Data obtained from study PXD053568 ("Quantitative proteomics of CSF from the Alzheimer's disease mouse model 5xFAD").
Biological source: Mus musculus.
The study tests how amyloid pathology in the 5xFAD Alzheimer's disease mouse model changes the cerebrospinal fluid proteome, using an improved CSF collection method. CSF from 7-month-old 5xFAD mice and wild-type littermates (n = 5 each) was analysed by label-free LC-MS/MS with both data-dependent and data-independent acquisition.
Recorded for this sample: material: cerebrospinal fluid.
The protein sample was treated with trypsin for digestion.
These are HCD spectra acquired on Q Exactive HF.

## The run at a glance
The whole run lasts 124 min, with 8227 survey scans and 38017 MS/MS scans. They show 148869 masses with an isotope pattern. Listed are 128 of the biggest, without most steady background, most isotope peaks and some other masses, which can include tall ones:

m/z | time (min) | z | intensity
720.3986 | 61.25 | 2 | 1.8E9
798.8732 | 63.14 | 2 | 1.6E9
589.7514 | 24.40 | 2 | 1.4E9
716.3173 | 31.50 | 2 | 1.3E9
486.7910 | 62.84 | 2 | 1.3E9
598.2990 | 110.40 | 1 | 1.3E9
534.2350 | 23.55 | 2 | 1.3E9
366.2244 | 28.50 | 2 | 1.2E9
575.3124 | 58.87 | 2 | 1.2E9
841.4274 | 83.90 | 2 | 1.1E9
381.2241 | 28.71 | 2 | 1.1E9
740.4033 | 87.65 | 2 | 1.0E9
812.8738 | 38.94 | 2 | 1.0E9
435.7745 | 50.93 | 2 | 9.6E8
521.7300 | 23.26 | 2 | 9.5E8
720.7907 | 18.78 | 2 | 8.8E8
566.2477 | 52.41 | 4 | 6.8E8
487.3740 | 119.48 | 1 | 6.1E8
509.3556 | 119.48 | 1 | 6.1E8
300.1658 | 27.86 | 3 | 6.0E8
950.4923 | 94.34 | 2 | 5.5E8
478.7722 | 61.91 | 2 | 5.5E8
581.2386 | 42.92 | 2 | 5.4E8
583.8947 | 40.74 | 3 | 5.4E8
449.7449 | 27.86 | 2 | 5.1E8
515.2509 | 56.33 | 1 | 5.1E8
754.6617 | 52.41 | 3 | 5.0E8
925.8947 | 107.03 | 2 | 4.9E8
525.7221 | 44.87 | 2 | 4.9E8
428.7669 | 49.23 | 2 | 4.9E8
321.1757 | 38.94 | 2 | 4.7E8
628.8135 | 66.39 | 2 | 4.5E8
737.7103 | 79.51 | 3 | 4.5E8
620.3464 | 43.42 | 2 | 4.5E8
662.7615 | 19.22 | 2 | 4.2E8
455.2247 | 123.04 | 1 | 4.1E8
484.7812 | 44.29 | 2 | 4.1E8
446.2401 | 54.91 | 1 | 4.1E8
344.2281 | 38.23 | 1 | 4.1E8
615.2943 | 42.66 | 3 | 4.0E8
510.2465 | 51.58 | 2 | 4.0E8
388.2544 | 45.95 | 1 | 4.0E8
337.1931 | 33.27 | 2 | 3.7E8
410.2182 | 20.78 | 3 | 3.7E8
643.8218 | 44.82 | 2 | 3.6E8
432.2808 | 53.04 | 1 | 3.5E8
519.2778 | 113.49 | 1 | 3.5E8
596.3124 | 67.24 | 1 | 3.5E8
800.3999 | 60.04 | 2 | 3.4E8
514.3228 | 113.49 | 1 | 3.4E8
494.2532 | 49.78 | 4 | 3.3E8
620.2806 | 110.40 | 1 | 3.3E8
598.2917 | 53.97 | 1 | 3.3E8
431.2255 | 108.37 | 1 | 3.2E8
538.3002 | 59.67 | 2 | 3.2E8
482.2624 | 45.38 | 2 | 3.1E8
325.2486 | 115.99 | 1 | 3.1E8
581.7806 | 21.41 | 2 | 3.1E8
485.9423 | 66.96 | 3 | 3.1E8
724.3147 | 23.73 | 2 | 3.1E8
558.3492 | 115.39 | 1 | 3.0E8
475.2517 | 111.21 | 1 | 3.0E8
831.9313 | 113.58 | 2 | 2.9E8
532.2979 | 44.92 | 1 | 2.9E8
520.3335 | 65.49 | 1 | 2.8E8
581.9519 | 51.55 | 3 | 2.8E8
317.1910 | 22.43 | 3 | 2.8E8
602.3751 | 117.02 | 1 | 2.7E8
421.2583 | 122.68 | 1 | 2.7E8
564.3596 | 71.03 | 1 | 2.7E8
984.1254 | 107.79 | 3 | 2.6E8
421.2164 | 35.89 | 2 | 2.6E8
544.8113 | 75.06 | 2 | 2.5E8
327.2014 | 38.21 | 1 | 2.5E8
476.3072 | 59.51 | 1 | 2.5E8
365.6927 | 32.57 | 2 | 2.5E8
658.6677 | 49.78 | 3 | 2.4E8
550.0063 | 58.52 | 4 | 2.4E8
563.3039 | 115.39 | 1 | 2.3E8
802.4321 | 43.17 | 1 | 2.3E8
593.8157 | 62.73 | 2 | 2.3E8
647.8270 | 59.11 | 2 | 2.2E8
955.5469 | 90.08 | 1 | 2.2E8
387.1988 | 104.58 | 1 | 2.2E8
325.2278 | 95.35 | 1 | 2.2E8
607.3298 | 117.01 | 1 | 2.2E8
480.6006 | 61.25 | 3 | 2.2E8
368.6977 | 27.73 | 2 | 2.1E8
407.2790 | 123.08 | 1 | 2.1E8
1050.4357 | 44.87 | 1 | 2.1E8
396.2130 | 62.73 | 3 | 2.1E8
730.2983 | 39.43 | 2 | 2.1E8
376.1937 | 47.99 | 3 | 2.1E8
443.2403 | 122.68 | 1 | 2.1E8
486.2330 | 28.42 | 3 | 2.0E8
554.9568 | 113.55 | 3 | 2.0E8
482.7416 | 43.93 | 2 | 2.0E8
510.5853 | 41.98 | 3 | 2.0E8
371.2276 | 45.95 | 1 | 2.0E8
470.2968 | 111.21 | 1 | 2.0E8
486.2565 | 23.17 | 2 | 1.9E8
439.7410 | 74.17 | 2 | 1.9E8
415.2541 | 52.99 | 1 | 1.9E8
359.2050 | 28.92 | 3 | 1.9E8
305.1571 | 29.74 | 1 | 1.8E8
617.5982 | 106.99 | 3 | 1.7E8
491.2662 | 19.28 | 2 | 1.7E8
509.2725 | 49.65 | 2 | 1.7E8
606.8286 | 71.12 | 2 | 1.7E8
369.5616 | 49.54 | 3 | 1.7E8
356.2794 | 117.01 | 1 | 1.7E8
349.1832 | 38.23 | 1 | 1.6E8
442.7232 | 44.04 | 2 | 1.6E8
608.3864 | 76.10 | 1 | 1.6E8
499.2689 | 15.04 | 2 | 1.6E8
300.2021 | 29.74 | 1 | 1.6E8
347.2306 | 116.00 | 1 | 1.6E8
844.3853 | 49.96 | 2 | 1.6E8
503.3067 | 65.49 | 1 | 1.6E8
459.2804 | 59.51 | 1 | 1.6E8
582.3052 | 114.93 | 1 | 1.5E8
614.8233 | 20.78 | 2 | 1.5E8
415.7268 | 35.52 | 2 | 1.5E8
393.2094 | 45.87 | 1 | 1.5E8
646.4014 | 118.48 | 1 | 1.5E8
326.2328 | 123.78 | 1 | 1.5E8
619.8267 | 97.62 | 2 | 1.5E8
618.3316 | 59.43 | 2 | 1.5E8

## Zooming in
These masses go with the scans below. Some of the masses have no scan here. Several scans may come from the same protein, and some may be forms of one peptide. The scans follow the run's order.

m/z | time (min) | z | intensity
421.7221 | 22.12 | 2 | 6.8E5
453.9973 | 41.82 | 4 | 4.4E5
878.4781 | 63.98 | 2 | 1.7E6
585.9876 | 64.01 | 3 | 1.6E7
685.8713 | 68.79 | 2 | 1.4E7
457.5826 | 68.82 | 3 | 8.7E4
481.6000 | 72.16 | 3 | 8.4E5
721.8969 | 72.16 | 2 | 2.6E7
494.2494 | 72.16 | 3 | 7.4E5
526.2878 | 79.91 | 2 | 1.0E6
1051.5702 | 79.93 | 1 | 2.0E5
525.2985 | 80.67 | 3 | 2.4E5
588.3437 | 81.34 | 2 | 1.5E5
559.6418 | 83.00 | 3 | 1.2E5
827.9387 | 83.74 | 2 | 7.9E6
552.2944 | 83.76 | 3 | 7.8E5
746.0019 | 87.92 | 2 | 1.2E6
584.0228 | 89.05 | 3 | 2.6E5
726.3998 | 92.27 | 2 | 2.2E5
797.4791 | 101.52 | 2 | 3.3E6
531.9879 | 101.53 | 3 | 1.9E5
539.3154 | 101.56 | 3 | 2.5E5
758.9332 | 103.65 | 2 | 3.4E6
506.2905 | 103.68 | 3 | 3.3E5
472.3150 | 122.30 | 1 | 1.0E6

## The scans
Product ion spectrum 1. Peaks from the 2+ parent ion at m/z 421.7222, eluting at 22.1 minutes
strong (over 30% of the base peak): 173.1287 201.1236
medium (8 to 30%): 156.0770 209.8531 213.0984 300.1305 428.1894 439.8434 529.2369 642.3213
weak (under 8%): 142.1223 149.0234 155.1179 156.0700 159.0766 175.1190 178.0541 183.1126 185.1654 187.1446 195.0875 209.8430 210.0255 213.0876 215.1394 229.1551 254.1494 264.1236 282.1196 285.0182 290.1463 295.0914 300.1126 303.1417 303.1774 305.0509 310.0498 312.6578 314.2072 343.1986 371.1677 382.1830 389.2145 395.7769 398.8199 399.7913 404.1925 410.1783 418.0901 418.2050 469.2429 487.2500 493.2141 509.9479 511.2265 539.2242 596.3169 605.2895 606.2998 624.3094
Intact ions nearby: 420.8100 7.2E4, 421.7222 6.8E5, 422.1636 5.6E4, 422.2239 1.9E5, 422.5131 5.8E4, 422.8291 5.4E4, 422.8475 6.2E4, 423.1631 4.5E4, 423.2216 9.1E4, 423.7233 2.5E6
Explained peaks: y1 = 156.08 | internal-TG = 159.08 | a2 = 173.13 | b2-H2O = 183.11 | internal-LT-CO = 187.14 | y2-H2O = 195.09 | b2 = 201.12 | y2 = 213.10 | internal-LT = 215.14 | y3-H2O = 282.12 | y3 = 300.13 | y7-H2O++ = 312.66 | b3 = 314.21 | internal-LTGA = 343.20 | y4 = 371.17 | y5-H2O = 410.18 | y5 = 428.19 | y6-H2O = 511.23 | y6 = 529.24 | y7-H2O = 624.31 | y7 = 642.32
Putative peptide: TVLTGASGH, probability 99%
From: Complement C3 (C3, P01027)

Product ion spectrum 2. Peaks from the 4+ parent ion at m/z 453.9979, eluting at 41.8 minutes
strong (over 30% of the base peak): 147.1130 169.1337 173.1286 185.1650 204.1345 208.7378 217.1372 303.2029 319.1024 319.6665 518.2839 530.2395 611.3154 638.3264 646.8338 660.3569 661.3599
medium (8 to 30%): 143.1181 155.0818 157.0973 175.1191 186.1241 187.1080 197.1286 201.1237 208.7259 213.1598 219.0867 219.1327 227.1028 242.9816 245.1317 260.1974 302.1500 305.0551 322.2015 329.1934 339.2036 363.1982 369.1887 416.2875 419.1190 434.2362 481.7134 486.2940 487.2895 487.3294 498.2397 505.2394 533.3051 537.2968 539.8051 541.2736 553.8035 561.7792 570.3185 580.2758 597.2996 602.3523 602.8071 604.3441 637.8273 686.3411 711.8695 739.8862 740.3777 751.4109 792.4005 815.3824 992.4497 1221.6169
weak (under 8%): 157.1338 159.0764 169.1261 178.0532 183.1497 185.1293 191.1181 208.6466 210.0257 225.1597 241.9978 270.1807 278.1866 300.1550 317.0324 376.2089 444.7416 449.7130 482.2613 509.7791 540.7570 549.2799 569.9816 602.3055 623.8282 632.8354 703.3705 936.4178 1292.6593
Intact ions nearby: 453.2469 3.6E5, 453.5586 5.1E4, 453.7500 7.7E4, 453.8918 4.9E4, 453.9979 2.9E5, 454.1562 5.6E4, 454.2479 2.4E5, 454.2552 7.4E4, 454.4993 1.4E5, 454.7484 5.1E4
Explained peaks: y1 = 147.11 | b1 = 157.10 | y2-H2O = 186.12 | y2-NH3 = 187.11 | y2 = 204.13 | y4++ = 208.65 | b2 = 270.18 | y3 = 303.20 | y4 = 416.29 | y5 = 487.33 | y6 = 602.35
Putative peptide: (cam)-VLMEGVRPSNADALVGK, probability 80%
From: Complement C3 (C3, P01027), if the peptide is right

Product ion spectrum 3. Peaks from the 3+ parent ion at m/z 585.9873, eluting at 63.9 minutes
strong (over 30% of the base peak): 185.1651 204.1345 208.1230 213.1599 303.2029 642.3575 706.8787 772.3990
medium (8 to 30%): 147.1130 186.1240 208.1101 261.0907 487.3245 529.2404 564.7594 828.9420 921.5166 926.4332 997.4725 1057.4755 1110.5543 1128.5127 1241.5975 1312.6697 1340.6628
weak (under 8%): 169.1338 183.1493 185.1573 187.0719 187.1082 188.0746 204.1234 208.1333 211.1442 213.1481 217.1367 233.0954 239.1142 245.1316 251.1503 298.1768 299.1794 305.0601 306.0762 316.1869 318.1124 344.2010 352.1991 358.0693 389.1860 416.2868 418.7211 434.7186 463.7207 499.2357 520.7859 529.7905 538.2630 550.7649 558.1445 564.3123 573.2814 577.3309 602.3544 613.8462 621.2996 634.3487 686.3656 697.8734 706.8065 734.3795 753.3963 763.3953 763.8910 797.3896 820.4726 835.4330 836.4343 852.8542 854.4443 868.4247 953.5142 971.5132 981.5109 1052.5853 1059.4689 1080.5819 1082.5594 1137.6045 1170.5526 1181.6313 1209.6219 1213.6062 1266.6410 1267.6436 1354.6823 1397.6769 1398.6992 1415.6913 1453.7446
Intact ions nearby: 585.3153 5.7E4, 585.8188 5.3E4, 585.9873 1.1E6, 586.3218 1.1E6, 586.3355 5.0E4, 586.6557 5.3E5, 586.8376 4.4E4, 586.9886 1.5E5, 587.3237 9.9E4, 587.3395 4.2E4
Explained peaks: y1 = 147.11 | a2 = 185.17 | y2-H2O = 186.12 | internal-EG = 187.07 | y2-NH3 = 187.11 | y2 = 204.13 | b2 = 213.16 | internal-LM-CO = 217.14 | internal-ME-CO = 233.10 | internal-LM = 245.13 | internal-ME = 261.09 | y3 = 303.20 | internal-MEG = 318.11 | b3 = 344.20 | y4 = 416.29 | y5 = 487.32 | y11++ = 564.31 | y6 = 602.35 | y12++ = 613.85 | y13++ = 642.36 | y14-H2O++ = 697.87 | y14++ = 706.88 | y15-H2O++ = 763.40 | y15-NH3++ = 763.89 | y15++ = 772.40 | y16++ = 828.94 | y10-H2O = 953.51 | y10 = 971.51 | a13 = 1312.67 | b13 = 1340.66 | b14 = 1453.74
Putative peptide: VLMEGVRPSNADALVGK, probability 99%
From: Complement C3 (C3, P01027)

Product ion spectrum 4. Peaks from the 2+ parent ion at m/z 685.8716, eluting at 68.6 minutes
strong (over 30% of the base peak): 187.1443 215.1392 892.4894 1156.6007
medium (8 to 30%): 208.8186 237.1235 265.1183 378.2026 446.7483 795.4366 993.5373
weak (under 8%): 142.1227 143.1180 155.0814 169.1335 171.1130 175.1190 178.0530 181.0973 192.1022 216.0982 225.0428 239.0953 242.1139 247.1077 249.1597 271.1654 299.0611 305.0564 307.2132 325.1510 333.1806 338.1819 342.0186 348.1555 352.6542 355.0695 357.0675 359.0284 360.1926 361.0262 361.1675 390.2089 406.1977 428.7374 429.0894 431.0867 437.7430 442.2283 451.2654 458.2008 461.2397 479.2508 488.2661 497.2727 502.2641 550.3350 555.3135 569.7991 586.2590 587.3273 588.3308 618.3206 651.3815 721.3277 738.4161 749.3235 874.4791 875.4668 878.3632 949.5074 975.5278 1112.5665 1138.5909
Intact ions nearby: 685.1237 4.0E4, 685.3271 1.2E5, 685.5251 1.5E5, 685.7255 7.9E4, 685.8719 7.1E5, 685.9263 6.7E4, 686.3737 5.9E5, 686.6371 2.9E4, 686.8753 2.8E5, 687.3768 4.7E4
Explained peaks: internal-PG = 155.08 | y1 = 175.12 | a2 = 187.14 | b2 = 215.14 | internal-YT-CO = 237.12 | internal-PGS = 242.11 | internal-YT-H2O = 247.11 | internal-YT = 265.12 | y2 = 338.18 | b3-H2O = 360.19 | b3 = 378.20 | y8-H2O++ = 437.74 | internal-PGSTV = 442.23 | y8++ = 446.75 | y3 = 451.27 | b4-H2O = 461.24 | b4 = 479.25 | y9-H2O++ = 488.27 | y9++ = 497.27 | y4 = 550.34 | internal-PGSTVL = 555.31 | y10-H2O++ = 569.80 | y5 = 651.38 | y6 = 738.42 | y7 = 795.44 | y8-H2O = 874.48 | y8-NH3 = 875.47 | y8 = 892.49 | y9-H2O = 975.53 | y9 = 993.54 | y10-H2O = 1138.59 | y10 = 1156.60
Putative peptide: TIYTPGSTVLYR, probability 99%
From: Complement C3 (C3, P01027)

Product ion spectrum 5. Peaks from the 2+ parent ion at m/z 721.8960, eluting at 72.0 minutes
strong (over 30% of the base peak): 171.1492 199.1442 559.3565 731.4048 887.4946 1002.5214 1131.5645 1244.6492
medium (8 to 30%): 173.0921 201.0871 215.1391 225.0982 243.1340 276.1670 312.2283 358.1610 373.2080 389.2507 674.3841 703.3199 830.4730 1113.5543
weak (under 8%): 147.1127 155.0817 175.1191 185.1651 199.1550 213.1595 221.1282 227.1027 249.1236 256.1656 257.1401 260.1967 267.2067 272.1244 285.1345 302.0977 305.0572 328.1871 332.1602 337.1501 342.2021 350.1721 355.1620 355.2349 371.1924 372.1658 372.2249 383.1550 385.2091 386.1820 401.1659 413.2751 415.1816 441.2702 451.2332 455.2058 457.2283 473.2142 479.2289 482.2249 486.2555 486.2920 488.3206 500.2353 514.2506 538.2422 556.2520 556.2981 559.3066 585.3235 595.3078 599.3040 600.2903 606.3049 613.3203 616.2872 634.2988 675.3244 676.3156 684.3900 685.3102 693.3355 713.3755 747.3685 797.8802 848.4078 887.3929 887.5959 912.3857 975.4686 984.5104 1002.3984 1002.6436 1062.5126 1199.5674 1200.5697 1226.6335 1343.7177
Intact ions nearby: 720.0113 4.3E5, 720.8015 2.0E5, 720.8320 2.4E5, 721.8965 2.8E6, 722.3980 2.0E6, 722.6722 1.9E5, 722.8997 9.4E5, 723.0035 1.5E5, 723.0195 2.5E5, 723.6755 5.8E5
Explained peaks: a2 = 171.15 | y1 = 175.12 | internal-VI-CO = 185.17 | b2 = 199.14 | internal-VI = 213.16 | internal-LT = 215.14 | internal-IE = 243.13 | internal-DGV = 272.12 | y2 = 276.17 | internal-EDG = 302.10 | b3 = 312.23 | internal-VIE = 342.20 | internal-IED = 358.16 | y3-NH3 = 372.22 | y3 = 389.25 | internal-EDGV = 401.17 | a4 = 413.28 | internal-IEDG = 415.18 | b4 = 441.27 | internal-VIED = 457.23 | y4 = 488.32 | b5 = 556.30 | y5 = 559.36 | a6 = 585.32 | b6-H2O = 595.31 | b6 = 613.32 | y6 = 674.38 | y7 = 731.40 | y8 = 830.47 | y9 = 887.49 | y10-H2O = 984.51 | y10 = 1002.52 | y11-H2O = 1113.55 | y11 = 1131.56 | y12-H2O = 1226.63 | y12 = 1244.65 | y13 = 1343.72
Putative peptide: VVIEDGVGDAVLTR, probability 99%
From: Complement C3 (C3, P01027)

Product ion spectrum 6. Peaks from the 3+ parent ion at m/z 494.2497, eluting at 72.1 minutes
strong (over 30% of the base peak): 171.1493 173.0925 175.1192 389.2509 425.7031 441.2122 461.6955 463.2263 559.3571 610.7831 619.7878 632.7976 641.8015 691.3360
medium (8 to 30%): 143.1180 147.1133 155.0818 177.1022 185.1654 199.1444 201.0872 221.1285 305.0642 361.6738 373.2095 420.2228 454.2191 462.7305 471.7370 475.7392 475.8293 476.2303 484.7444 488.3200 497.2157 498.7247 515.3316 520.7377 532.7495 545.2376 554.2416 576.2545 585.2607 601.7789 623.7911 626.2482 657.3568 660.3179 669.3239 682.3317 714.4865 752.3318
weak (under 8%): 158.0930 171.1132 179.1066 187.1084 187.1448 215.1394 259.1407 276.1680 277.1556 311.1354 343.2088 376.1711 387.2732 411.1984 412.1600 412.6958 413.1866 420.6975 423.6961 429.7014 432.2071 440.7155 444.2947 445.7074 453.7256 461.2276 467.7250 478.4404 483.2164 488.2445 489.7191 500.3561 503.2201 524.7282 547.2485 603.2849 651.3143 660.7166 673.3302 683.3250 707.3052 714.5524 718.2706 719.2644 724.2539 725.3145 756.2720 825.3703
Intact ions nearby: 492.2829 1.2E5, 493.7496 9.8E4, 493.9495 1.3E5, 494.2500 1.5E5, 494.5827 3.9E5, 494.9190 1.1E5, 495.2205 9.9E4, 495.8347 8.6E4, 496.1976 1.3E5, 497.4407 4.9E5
Relative to scan 5, the neutral mass is about 37.95 Da heavier. The peaks in common include that scan's b2, y1, y2, y3, y4 and y5.
Explained peaks: internal-AV-CO = 143.12 | y1-NH3 = 158.09 | internal-AV = 171.11 | a2 = 171.15 | y1 = 175.12 | internal-LT-CO = 187.14 | b2 = 199.14 | internal-LT = 215.14 | y2-NH3 = 259.14 | y2 = 276.17 | y7-H2O++ = 376.17 | y3 = 389.25 | y9-H2O++ = 454.22 | y13+++ = 461.23 | y9++ = 463.23 | precursor-H2O+++ = 488.24 | y4 = 488.32 | y10++ = 520.74 | y5 = 559.36 | y11-H2O++ = 576.25 | y11++ = 585.26 | y12-H2O++ = 632.80 | y12++ = 641.80 | y13-H2O++ = 682.33 | y13++ = 691.34 | y7-NH3 = 752.33
Putative peptide: VVIEDGVGDAVLTR with a calcium ion in place of two protons (+37.947 Da); the site is not settled, probability 90%
From: Complement C3 (C3, P01027)

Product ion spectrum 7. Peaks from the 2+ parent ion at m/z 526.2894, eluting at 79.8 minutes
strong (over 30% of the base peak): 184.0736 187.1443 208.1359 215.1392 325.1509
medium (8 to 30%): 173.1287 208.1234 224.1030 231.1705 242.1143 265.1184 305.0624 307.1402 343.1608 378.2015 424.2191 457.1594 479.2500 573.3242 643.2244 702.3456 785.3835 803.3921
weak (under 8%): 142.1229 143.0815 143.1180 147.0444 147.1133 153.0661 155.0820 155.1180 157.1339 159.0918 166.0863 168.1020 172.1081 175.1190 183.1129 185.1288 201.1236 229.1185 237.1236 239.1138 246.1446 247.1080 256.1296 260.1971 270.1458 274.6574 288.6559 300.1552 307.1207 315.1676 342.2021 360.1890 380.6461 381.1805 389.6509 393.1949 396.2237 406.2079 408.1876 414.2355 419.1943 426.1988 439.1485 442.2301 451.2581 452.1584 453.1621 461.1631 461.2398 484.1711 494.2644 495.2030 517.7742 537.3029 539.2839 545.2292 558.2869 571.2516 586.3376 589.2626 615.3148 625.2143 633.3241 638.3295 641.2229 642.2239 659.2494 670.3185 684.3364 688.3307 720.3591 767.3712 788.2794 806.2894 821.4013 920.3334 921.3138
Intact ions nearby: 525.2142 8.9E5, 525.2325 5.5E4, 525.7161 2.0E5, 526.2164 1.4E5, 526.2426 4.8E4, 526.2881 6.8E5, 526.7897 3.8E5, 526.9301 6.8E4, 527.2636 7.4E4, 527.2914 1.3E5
Against scan 4, the neutral mass is about 319.16 Da lighter. Recurring here: that scan's b2, b3 and b4. Shifted by that mass: that scan's y4 to 231.17 (y2 here), y8 to 573.32 (y6 here).
Explained peaks: a2 = 187.14 | b2 = 215.14 | internal-PGS-H2O = 224.10 | y2 = 231.17 | internal-PGS = 242.11 | internal-TPG = 256.13 | internal-TPGS = 343.16 | b3-H2O = 360.19 | b3 = 378.20 | internal-YTPG = 419.19 | internal-PGSTV = 442.23 | a4 = 451.26 | b4-H2O = 461.24 | b4 = 479.25 | precursor-NH3++ = 517.77 | b5-H2O = 558.29 | y6 = 573.32 | b6-H2O = 615.31 | b6 = 633.32 | b7-H2O = 702.35 | b7 = 720.36 | b8-H2O = 803.39 | b8 = 821.40
Putative peptide: TIYTPGSTVL, probability 99%
From: Complement C3 (C3, P01027)

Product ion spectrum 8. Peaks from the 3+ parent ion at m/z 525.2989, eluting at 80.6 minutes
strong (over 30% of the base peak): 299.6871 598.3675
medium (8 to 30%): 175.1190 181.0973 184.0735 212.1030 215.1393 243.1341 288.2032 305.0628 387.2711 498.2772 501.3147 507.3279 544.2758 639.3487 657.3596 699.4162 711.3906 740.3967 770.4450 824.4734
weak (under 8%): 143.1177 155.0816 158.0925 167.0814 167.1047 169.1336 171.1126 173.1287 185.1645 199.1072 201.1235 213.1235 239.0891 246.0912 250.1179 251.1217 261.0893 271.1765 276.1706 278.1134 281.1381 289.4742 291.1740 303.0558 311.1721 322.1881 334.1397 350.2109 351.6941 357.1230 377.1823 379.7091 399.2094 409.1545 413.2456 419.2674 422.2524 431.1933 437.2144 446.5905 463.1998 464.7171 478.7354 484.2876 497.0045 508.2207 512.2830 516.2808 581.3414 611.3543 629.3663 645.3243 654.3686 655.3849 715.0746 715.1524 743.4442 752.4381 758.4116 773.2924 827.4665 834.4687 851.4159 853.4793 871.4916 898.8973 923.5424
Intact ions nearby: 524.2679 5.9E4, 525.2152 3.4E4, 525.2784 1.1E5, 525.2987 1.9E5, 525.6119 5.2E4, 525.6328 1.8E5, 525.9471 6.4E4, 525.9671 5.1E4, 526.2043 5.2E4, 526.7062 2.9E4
Explained peaks: a2 = 143.12 | y1-NH3 = 158.09 | b2 = 171.11 | y1 = 175.12 | y2-NH3 = 271.18 | y2 = 288.20 | y5-NH3++ = 291.17 | y5++ = 299.69 | internal-PNV = 311.17 | y6++ = 350.21 | y3 = 387.27 | b4 = 399.21 | y4-NH3 = 484.29 | y4 = 501.31 | y5-NH3 = 581.34 | y5 = 598.37 | y6 = 699.42
Putative peptide: GIPMYSIITPNVLR, probability 99%
From: Complement C3 (C3, P01027)

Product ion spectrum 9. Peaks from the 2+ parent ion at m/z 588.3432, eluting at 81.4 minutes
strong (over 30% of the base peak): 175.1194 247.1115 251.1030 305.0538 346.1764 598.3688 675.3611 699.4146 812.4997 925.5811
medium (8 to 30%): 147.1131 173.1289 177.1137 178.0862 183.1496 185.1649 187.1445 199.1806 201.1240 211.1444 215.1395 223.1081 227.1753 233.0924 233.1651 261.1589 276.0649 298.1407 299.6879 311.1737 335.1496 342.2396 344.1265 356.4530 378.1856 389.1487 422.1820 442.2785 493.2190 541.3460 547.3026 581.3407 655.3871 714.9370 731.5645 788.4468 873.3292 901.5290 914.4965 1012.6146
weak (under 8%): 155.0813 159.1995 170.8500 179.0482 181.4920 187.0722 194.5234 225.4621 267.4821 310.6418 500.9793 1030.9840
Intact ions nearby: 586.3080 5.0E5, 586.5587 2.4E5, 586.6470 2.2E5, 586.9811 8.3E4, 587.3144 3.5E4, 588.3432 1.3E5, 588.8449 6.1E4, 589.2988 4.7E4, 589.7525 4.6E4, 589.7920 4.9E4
Relative to scan 8, the neutral mass is about 398.20 Da lighter. Recurring here: that scan's y1, y5, y5++ and y6.
Explained peaks: internal-SI-CO = 173.13 | y1 = 175.12 | internal-IT-CO = 187.14 | internal-II-CO = 199.18 | internal-SI = 201.12 | internal-IT = 215.14 | a2 = 223.11 | internal-II = 227.18 | b2-H2O = 233.09 | b2 = 251.10 | y5++ = 299.69 | internal-PNV = 311.17 | b3-H2O = 346.18 | y5-NH3 = 581.34 | y5 = 598.37 | y6 = 699.41 | y7 = 812.50 | y8 = 925.58 | y9 = 1012.61
Putative peptide: YSIITPNVLR, probability 99%
From: Complement C3 (C3, P01027)

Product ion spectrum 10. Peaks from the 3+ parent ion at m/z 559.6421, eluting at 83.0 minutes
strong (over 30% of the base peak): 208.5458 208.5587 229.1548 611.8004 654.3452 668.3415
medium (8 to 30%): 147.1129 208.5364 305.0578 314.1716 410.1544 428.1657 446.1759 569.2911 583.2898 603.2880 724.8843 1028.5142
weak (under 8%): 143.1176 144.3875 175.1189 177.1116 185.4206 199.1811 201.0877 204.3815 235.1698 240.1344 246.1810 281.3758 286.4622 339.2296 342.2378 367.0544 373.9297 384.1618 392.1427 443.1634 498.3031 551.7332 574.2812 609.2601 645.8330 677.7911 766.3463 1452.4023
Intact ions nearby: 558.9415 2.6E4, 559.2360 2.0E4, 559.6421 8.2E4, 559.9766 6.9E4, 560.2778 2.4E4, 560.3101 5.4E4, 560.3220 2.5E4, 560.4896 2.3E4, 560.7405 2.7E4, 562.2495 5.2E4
Explained peaks: y2 = 229.15 | y3 = 342.24 | b4 = 498.30 | b10-H2O++ = 574.28 | b10++ = 583.29 | b11-NH3++ = 603.29 | b11++ = 611.80 | b12++ = 668.34 | b13++ = 724.88 | b9 = 1028.51
Putative peptide: RDILSSNNQHGILPL, probability 90%
From: Complement C3 (C3, P01027)

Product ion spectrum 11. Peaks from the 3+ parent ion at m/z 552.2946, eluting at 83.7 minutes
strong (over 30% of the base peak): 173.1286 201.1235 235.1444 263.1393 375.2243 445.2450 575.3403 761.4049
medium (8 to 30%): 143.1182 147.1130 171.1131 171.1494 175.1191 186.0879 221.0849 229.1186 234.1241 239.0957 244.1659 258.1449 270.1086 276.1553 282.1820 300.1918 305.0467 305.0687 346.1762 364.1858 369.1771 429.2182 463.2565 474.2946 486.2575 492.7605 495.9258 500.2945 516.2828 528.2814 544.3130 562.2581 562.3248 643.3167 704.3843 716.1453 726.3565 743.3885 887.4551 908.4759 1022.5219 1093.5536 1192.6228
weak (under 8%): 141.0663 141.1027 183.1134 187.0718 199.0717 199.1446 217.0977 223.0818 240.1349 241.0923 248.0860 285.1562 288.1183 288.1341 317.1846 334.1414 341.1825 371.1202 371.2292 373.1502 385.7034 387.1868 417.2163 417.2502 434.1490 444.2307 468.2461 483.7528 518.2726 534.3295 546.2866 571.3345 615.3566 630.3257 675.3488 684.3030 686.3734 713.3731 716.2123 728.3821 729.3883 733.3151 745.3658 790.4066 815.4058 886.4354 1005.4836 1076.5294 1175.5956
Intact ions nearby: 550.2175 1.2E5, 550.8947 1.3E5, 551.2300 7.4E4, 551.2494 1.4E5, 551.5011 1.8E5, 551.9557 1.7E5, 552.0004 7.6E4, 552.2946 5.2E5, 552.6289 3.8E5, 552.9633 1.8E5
Explained peaks: internal-VA-CO = 143.12 | y1 = 147.11 | internal-VA = 171.11 | internal-VV-CO = 171.15 | internal-VT-CO = 173.13 | internal-VT-H2O = 183.11 | internal-AN = 186.09 | internal-GE = 187.07 | internal-VV = 199.14 | internal-VT = 201.12 | internal-VE = 229.12 | a2 = 235.14 | y2-H2O = 258.14 | b2 = 263.14 | internal-GET-H2O = 270.11 | y2 = 276.16 | internal-VTV-H2O = 282.18 | internal-VAN = 285.16 | internal-GET = 288.12 | internal-VTV = 300.19 | internal-FGE = 334.14 | b3-H2O = 346.18 | b3 = 364.19 | internal-TVVA = 371.23 | y3 = 375.22 | internal-GETV = 387.19 | b4-H2O = 445.25 | b4 = 463.26 | y4 = 474.29 | a5 = 534.33 | b5-H2O = 544.31 | precursor-H2O+++ = 546.29 | b5 = 562.32 | y5 = 575.34 | b6-H2O = 615.36 | y6-H2O = 686.37 | y6 = 704.38 | b7-H2O = 729.39 | y7-H2O = 743.39 | y7 = 761.40 | y8 = 908.48 | y9-NH3 = 1005.48 | y9 = 1022.52 | y10-NH3 = 1076.53 | y10 = 1093.55 | y11-NH3 = 1175.60 | y11 = 1192.62
Putative peptide: YVTVVANFGETVVEK, probability 99%
From: Complement C3 (C3, P01027)

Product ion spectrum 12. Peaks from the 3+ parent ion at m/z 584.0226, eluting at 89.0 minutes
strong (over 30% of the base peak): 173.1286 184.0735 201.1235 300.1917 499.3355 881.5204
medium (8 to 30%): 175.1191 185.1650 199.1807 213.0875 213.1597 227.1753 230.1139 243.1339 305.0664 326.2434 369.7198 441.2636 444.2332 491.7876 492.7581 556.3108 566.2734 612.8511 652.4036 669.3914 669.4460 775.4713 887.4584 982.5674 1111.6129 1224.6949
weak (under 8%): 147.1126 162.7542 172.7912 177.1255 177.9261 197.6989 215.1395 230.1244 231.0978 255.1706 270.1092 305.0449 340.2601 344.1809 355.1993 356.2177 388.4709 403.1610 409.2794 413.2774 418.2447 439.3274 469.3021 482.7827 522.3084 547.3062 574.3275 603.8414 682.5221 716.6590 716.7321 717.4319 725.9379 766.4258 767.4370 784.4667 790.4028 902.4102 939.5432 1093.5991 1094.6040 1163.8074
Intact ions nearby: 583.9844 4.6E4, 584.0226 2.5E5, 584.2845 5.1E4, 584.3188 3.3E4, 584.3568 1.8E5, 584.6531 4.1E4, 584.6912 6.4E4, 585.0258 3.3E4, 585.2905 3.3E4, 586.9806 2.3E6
Explained peaks: a2 = 173.13 | y1 = 175.12 | internal-VI-CO = 185.17 | internal-IL-CO = 199.18 | b2 = 201.12 | internal-PD = 213.09 | internal-VI = 213.16 | internal-IE-CO = 215.14 | internal-IL = 227.18 | internal-ET = 231.10 | internal-IE = 243.13 | internal-PDG = 270.11 | b3 = 300.19 | internal-VIL = 326.24 | internal-ILI = 340.26 | internal-IET = 344.18 | internal-LIE = 356.22 | b4 = 413.28 | internal-VILI = 439.33 | y8++ = 441.26 | internal-ILIE = 469.30 | y9-H2O++ = 482.78 | y9++ = 491.79 | y4 = 499.34 | y10-H2O++ = 547.31 | y10++ = 556.31 | y11-H2O++ = 603.84 | y11++ = 612.85 | y12++ = 669.39 | y6 = 669.45 | y13++ = 725.94 | y7-NH3 = 767.44 | y14++ = 775.47 | y7 = 784.47 | y8 = 881.52 | y9 = 982.57 | y10-H2O = 1093.60 | y10-H2O isotope = 1094.60 | y10 = 1111.61 | y11 = 1224.69
Putative peptide: TVVILIETPDGIPVKR, probability 99%
From: Complement C3 (C3, P01027)

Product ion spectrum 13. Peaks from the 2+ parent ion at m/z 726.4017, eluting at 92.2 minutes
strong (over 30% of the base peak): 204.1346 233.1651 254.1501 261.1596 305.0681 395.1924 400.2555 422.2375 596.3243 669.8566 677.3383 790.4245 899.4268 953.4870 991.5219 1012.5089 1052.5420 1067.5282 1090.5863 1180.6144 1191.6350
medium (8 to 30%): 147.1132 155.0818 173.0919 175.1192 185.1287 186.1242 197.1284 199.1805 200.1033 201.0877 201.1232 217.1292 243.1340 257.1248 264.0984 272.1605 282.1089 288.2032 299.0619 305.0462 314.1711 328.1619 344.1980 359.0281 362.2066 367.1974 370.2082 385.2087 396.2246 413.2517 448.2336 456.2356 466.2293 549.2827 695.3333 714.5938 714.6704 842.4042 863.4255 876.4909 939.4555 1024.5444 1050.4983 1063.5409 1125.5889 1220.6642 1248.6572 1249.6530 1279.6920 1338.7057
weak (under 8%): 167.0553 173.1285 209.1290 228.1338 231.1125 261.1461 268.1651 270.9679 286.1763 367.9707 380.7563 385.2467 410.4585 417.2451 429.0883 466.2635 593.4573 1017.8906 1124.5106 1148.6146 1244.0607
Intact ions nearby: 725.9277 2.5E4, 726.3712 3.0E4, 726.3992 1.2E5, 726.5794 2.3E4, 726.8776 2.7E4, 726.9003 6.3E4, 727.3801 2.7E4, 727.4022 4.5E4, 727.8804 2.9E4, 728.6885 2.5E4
Explained peaks: y1 = 147.11 | y2-H2O = 186.12 | y2 = 204.13 | a2 = 233.17 | internal-PVG = 254.15 | b2 = 261.16 | y3-NH3 = 286.18 | b3-H2O = 344.20 | b3 = 362.21 | y4 = 400.26 | y11++ = 596.32 | y12++ = 669.86 | b8 = 939.46 | y9 = 991.52 | a9 = 1024.54 | b9 = 1052.54 | y10 = 1090.59 | y11 = 1191.64 | a11 = 1220.66 | b11 = 1248.66 | b11 isotope = 1249.65 | y12 = 1338.71
Putative peptide: IFTVDNNLLPVGK, carrying a sodium ion in place of a proton (+21.982 Da) at an undetermined site, probability 90%
From: Complement C3 (C3, P01027)

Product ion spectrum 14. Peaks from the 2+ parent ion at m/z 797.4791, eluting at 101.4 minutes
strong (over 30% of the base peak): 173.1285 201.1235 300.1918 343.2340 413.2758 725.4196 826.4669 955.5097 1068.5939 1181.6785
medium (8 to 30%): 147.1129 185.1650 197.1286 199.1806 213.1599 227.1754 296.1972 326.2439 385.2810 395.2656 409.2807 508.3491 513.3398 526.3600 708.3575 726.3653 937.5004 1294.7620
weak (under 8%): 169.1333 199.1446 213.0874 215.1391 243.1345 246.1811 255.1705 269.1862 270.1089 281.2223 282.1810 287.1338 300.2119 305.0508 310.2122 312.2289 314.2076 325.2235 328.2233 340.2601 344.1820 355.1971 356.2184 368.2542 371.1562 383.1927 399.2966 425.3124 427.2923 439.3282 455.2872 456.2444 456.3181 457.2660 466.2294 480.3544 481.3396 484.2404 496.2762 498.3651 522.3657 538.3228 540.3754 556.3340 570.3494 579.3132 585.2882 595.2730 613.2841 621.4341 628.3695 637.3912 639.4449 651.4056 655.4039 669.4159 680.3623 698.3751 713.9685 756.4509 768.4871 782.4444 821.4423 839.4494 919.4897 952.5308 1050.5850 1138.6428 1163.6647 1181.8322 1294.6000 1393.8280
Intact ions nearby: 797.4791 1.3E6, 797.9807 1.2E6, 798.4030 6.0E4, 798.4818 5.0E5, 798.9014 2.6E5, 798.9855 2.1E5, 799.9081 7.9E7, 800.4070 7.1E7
Compared with scan 12, this peptide measures about 156.10 Da lighter. Shared peaks include that scan's b2, b3 and b4. Shifted by that mass: that scan's y4 to 343.23 (y3 here), y6 to 513.34 (y5 here), y7 to 628.37 (y6 here), y8 to 725.42 (y7 here), y9 to 826.47 (y8 here).
Explained peaks: y1 = 147.11 | internal-PV-CO = 169.13 | a2 = 173.13 | internal-VI-CO = 185.17 | internal-PV = 197.13 | internal-VV = 199.14 | internal-IL-CO = 199.18 | b2 = 201.12 | internal-PD = 213.09 | internal-VI = 213.16 | internal-IE-CO = 215.14 | internal-IL = 227.18 | internal-IE = 243.13 | y2 = 246.18 | internal-PDG = 270.11 | b3-H2O = 282.18 | b3 = 300.19 | internal-IPV = 310.21 | internal-VVI = 312.23 | y3-H2O = 325.22 | internal-VIL = 326.24 | internal-ILI = 340.26 | y3 = 343.23 | internal-IET = 344.18 | internal-LIE = 356.22 | internal-TPDG = 371.16 | internal-PDGI = 383.19 | a4 = 385.28 | b4-H2O = 395.27 | b4 = 413.28 | internal-VVIL = 425.31 | internal-VILI = 439.33 | y4 = 456.32 | internal-LIET = 457.27 | a5 = 498.37 | b5-H2O = 508.35 | y5 = 513.34 | b5 = 526.36 | internal-PDGIPV = 579.31 | b6-H2O = 621.43 | y6 = 628.37 | b6 = 639.44 | y7 = 725.42 | b7 = 768.49 | y8 = 826.47 | y9-H2O = 937.50 | y9 = 955.51 | y10-H2O = 1050.59 | y10 = 1068.59 | b11 = 1138.64 | y11-H2O = 1163.66 | y11 = 1181.68 | y12 = 1294.76 | y13 = 1393.83
Putative peptide: TVVILIETPDGIPVK, probability 99%
From: Complement C3 (C3, P01027)

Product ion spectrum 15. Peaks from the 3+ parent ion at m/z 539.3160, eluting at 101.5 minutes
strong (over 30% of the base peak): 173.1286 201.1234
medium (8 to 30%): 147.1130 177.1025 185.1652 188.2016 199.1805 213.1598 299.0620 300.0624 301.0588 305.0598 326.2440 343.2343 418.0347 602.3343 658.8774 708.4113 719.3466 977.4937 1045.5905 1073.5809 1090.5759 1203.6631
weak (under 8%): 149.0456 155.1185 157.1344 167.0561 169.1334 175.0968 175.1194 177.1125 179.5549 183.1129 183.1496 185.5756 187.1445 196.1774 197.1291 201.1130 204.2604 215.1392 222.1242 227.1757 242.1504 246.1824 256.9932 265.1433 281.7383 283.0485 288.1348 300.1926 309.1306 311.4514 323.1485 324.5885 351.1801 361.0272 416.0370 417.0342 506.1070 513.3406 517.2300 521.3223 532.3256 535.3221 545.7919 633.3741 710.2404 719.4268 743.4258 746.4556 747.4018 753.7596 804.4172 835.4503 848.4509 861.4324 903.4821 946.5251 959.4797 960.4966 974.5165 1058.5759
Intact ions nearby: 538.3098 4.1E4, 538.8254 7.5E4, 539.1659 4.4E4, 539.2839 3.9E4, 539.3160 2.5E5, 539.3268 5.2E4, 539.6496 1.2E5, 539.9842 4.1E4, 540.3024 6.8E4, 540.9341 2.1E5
Compared with scan 14, the neutral mass is about 21.98 Da heavier. The peaks in common include scan 14's b2, b3, y1, y2, y3 and y5. Moved by the same mass: that scan's y7 to 747.40, y8 to 848.45, y9 to 977.49, y10 to 1090.58, y11 to 1203.66.
Explained peaks: y1 = 147.11 | internal-PV-CO = 169.13 | a2 = 173.13 | b2-H2O = 183.11 | internal-VI-CO = 185.17 | internal-PV = 197.13 | internal-IL-CO = 199.18 | b2 = 201.12 | internal-VI = 213.16 | internal-IL = 227.18 | y2 = 246.18 | b3 = 300.19 | internal-VIL = 326.24 | y3 = 343.23 | y5 = 513.34 | y10++ = 545.79 | y11++ = 602.33 | y12++ = 658.88 | y13++ = 708.41 | y7 = 747.40 | y8 = 848.45 | y9-H2O = 959.48 | y9 = 977.49 | y10 = 1090.58 | y11 = 1203.66
Putative peptide: TVVILIETPDGIPVK, carrying a sodium ion in place of a proton (+21.982 Da) at an undetermined site, probability 90%
From: Complement C3 (C3, P01027)

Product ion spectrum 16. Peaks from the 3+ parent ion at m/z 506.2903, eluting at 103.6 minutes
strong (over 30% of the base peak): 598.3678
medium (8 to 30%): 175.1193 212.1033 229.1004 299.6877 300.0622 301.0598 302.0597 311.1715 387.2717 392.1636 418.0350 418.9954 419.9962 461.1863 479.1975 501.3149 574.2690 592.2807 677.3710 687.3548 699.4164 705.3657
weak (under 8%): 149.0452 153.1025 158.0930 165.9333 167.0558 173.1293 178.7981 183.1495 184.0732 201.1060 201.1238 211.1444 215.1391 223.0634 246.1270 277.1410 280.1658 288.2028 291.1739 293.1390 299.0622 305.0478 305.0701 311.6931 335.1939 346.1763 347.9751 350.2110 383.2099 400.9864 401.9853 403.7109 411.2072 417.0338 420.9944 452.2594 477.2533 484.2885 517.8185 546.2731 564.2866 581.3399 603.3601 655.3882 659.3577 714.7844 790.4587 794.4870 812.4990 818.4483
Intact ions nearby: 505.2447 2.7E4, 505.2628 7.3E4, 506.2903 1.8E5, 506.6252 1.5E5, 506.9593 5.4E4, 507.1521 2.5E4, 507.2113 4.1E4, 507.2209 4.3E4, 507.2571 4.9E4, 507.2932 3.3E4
Compared with scan 8, the neutral mass is about 57.03 Da lighter. The peaks in common include that scan's y1, y2, y3, y4, y5, y5++, y6 and y6++.
Explained peaks: y1-NH3 = 158.09 | internal-SI-CO = 173.13 | y1 = 175.12 | a2 = 183.15 | internal-PM-CO = 201.11 | internal-SI = 201.12 | b2 = 211.14 | internal-PN = 212.10 | internal-IT = 215.14 | internal-PM = 229.10 | y2 = 288.20 | y5-NH3++ = 291.17 | y5++ = 299.69 | internal-PNV = 311.17 | y6++ = 350.21 | y3 = 387.27 | internal-PMY = 392.16 | internal-PMYS = 479.20 | y4-NH3 = 484.29 | y4 = 501.31 | a5 = 564.29 | b5-H2O = 574.27 | y5-NH3 = 581.34 | b5 = 592.28 | y5 = 598.37 | a6 = 677.37 | b6-H2O = 687.35 | y6 = 699.42 | b6 = 705.37 | a7 = 790.46 | y7-H2O = 794.49 | y7 = 812.50 | b7 = 818.45
Putative peptide: IPMYSIITPNVLR, probability 99%
From: Complement C3 (C3, P01027)

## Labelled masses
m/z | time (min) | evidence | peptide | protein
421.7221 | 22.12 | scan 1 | TVLTGASGH | C3
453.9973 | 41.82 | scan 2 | (cam)-VLMEGVRPSNADALVGK (uncertain) | C3, if the peptide is right
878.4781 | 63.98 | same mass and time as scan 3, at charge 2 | VLMEGVRPSNADALVGK | C3
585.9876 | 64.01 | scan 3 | VLMEGVRPSNADALVGK | C3
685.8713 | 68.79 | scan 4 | TIYTPGSTVLYR | C3
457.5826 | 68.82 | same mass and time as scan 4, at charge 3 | TIYTPGSTVLYR | C3
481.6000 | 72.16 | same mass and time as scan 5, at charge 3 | VVIEDGVGDAVLTR | C3
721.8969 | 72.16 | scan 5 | VVIEDGVGDAVLTR | C3
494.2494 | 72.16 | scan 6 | VVIEDGVGDAVLTR with a calcium ion in place of two protons (+37.947 Da); the site is not settled | C3
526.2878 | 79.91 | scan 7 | TIYTPGSTVL | C3
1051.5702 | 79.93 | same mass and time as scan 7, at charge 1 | TIYTPGSTVL | C3
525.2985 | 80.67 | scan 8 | GIPMYSIITPNVLR | C3
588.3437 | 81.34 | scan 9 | YSIITPNVLR | C3
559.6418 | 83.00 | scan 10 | RDILSSNNQHGILPL | C3
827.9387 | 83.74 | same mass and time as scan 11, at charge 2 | YVTVVANFGETVVEK | C3
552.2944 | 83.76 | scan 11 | YVTVVANFGETVVEK | C3
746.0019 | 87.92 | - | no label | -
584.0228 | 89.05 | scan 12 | TVVILIETPDGIPVKR | C3
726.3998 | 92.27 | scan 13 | IFTVDNNLLPVGK plus a sodium ion in place of a proton (+21.982 Da), site not determined | C3
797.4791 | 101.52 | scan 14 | TVVILIETPDGIPVK | C3
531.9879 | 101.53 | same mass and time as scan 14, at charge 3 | TVVILIETPDGIPVK | C3
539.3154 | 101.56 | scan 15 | TVVILIETPDGIPVK and a sodium ion in place of a proton (+21.982 Da), position not fixed by the fragments | C3
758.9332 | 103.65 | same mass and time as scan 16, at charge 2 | IPMYSIITPNVLR | C3
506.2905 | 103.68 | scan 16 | IPMYSIITPNVLR | C3
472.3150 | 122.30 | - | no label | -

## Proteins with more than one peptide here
- Scans 1, 3, 4, 5, 6, 7, 8, 9, 10, 11, 12, 13, 14, 15 and 16: 13 peptides of Complement C3 (C3, P01027). These scans cover residues 24-37, 75-83, 106-120, 138-192, 292-305 and 307-323 of its 1663 residues. Scan 2 may belong here too.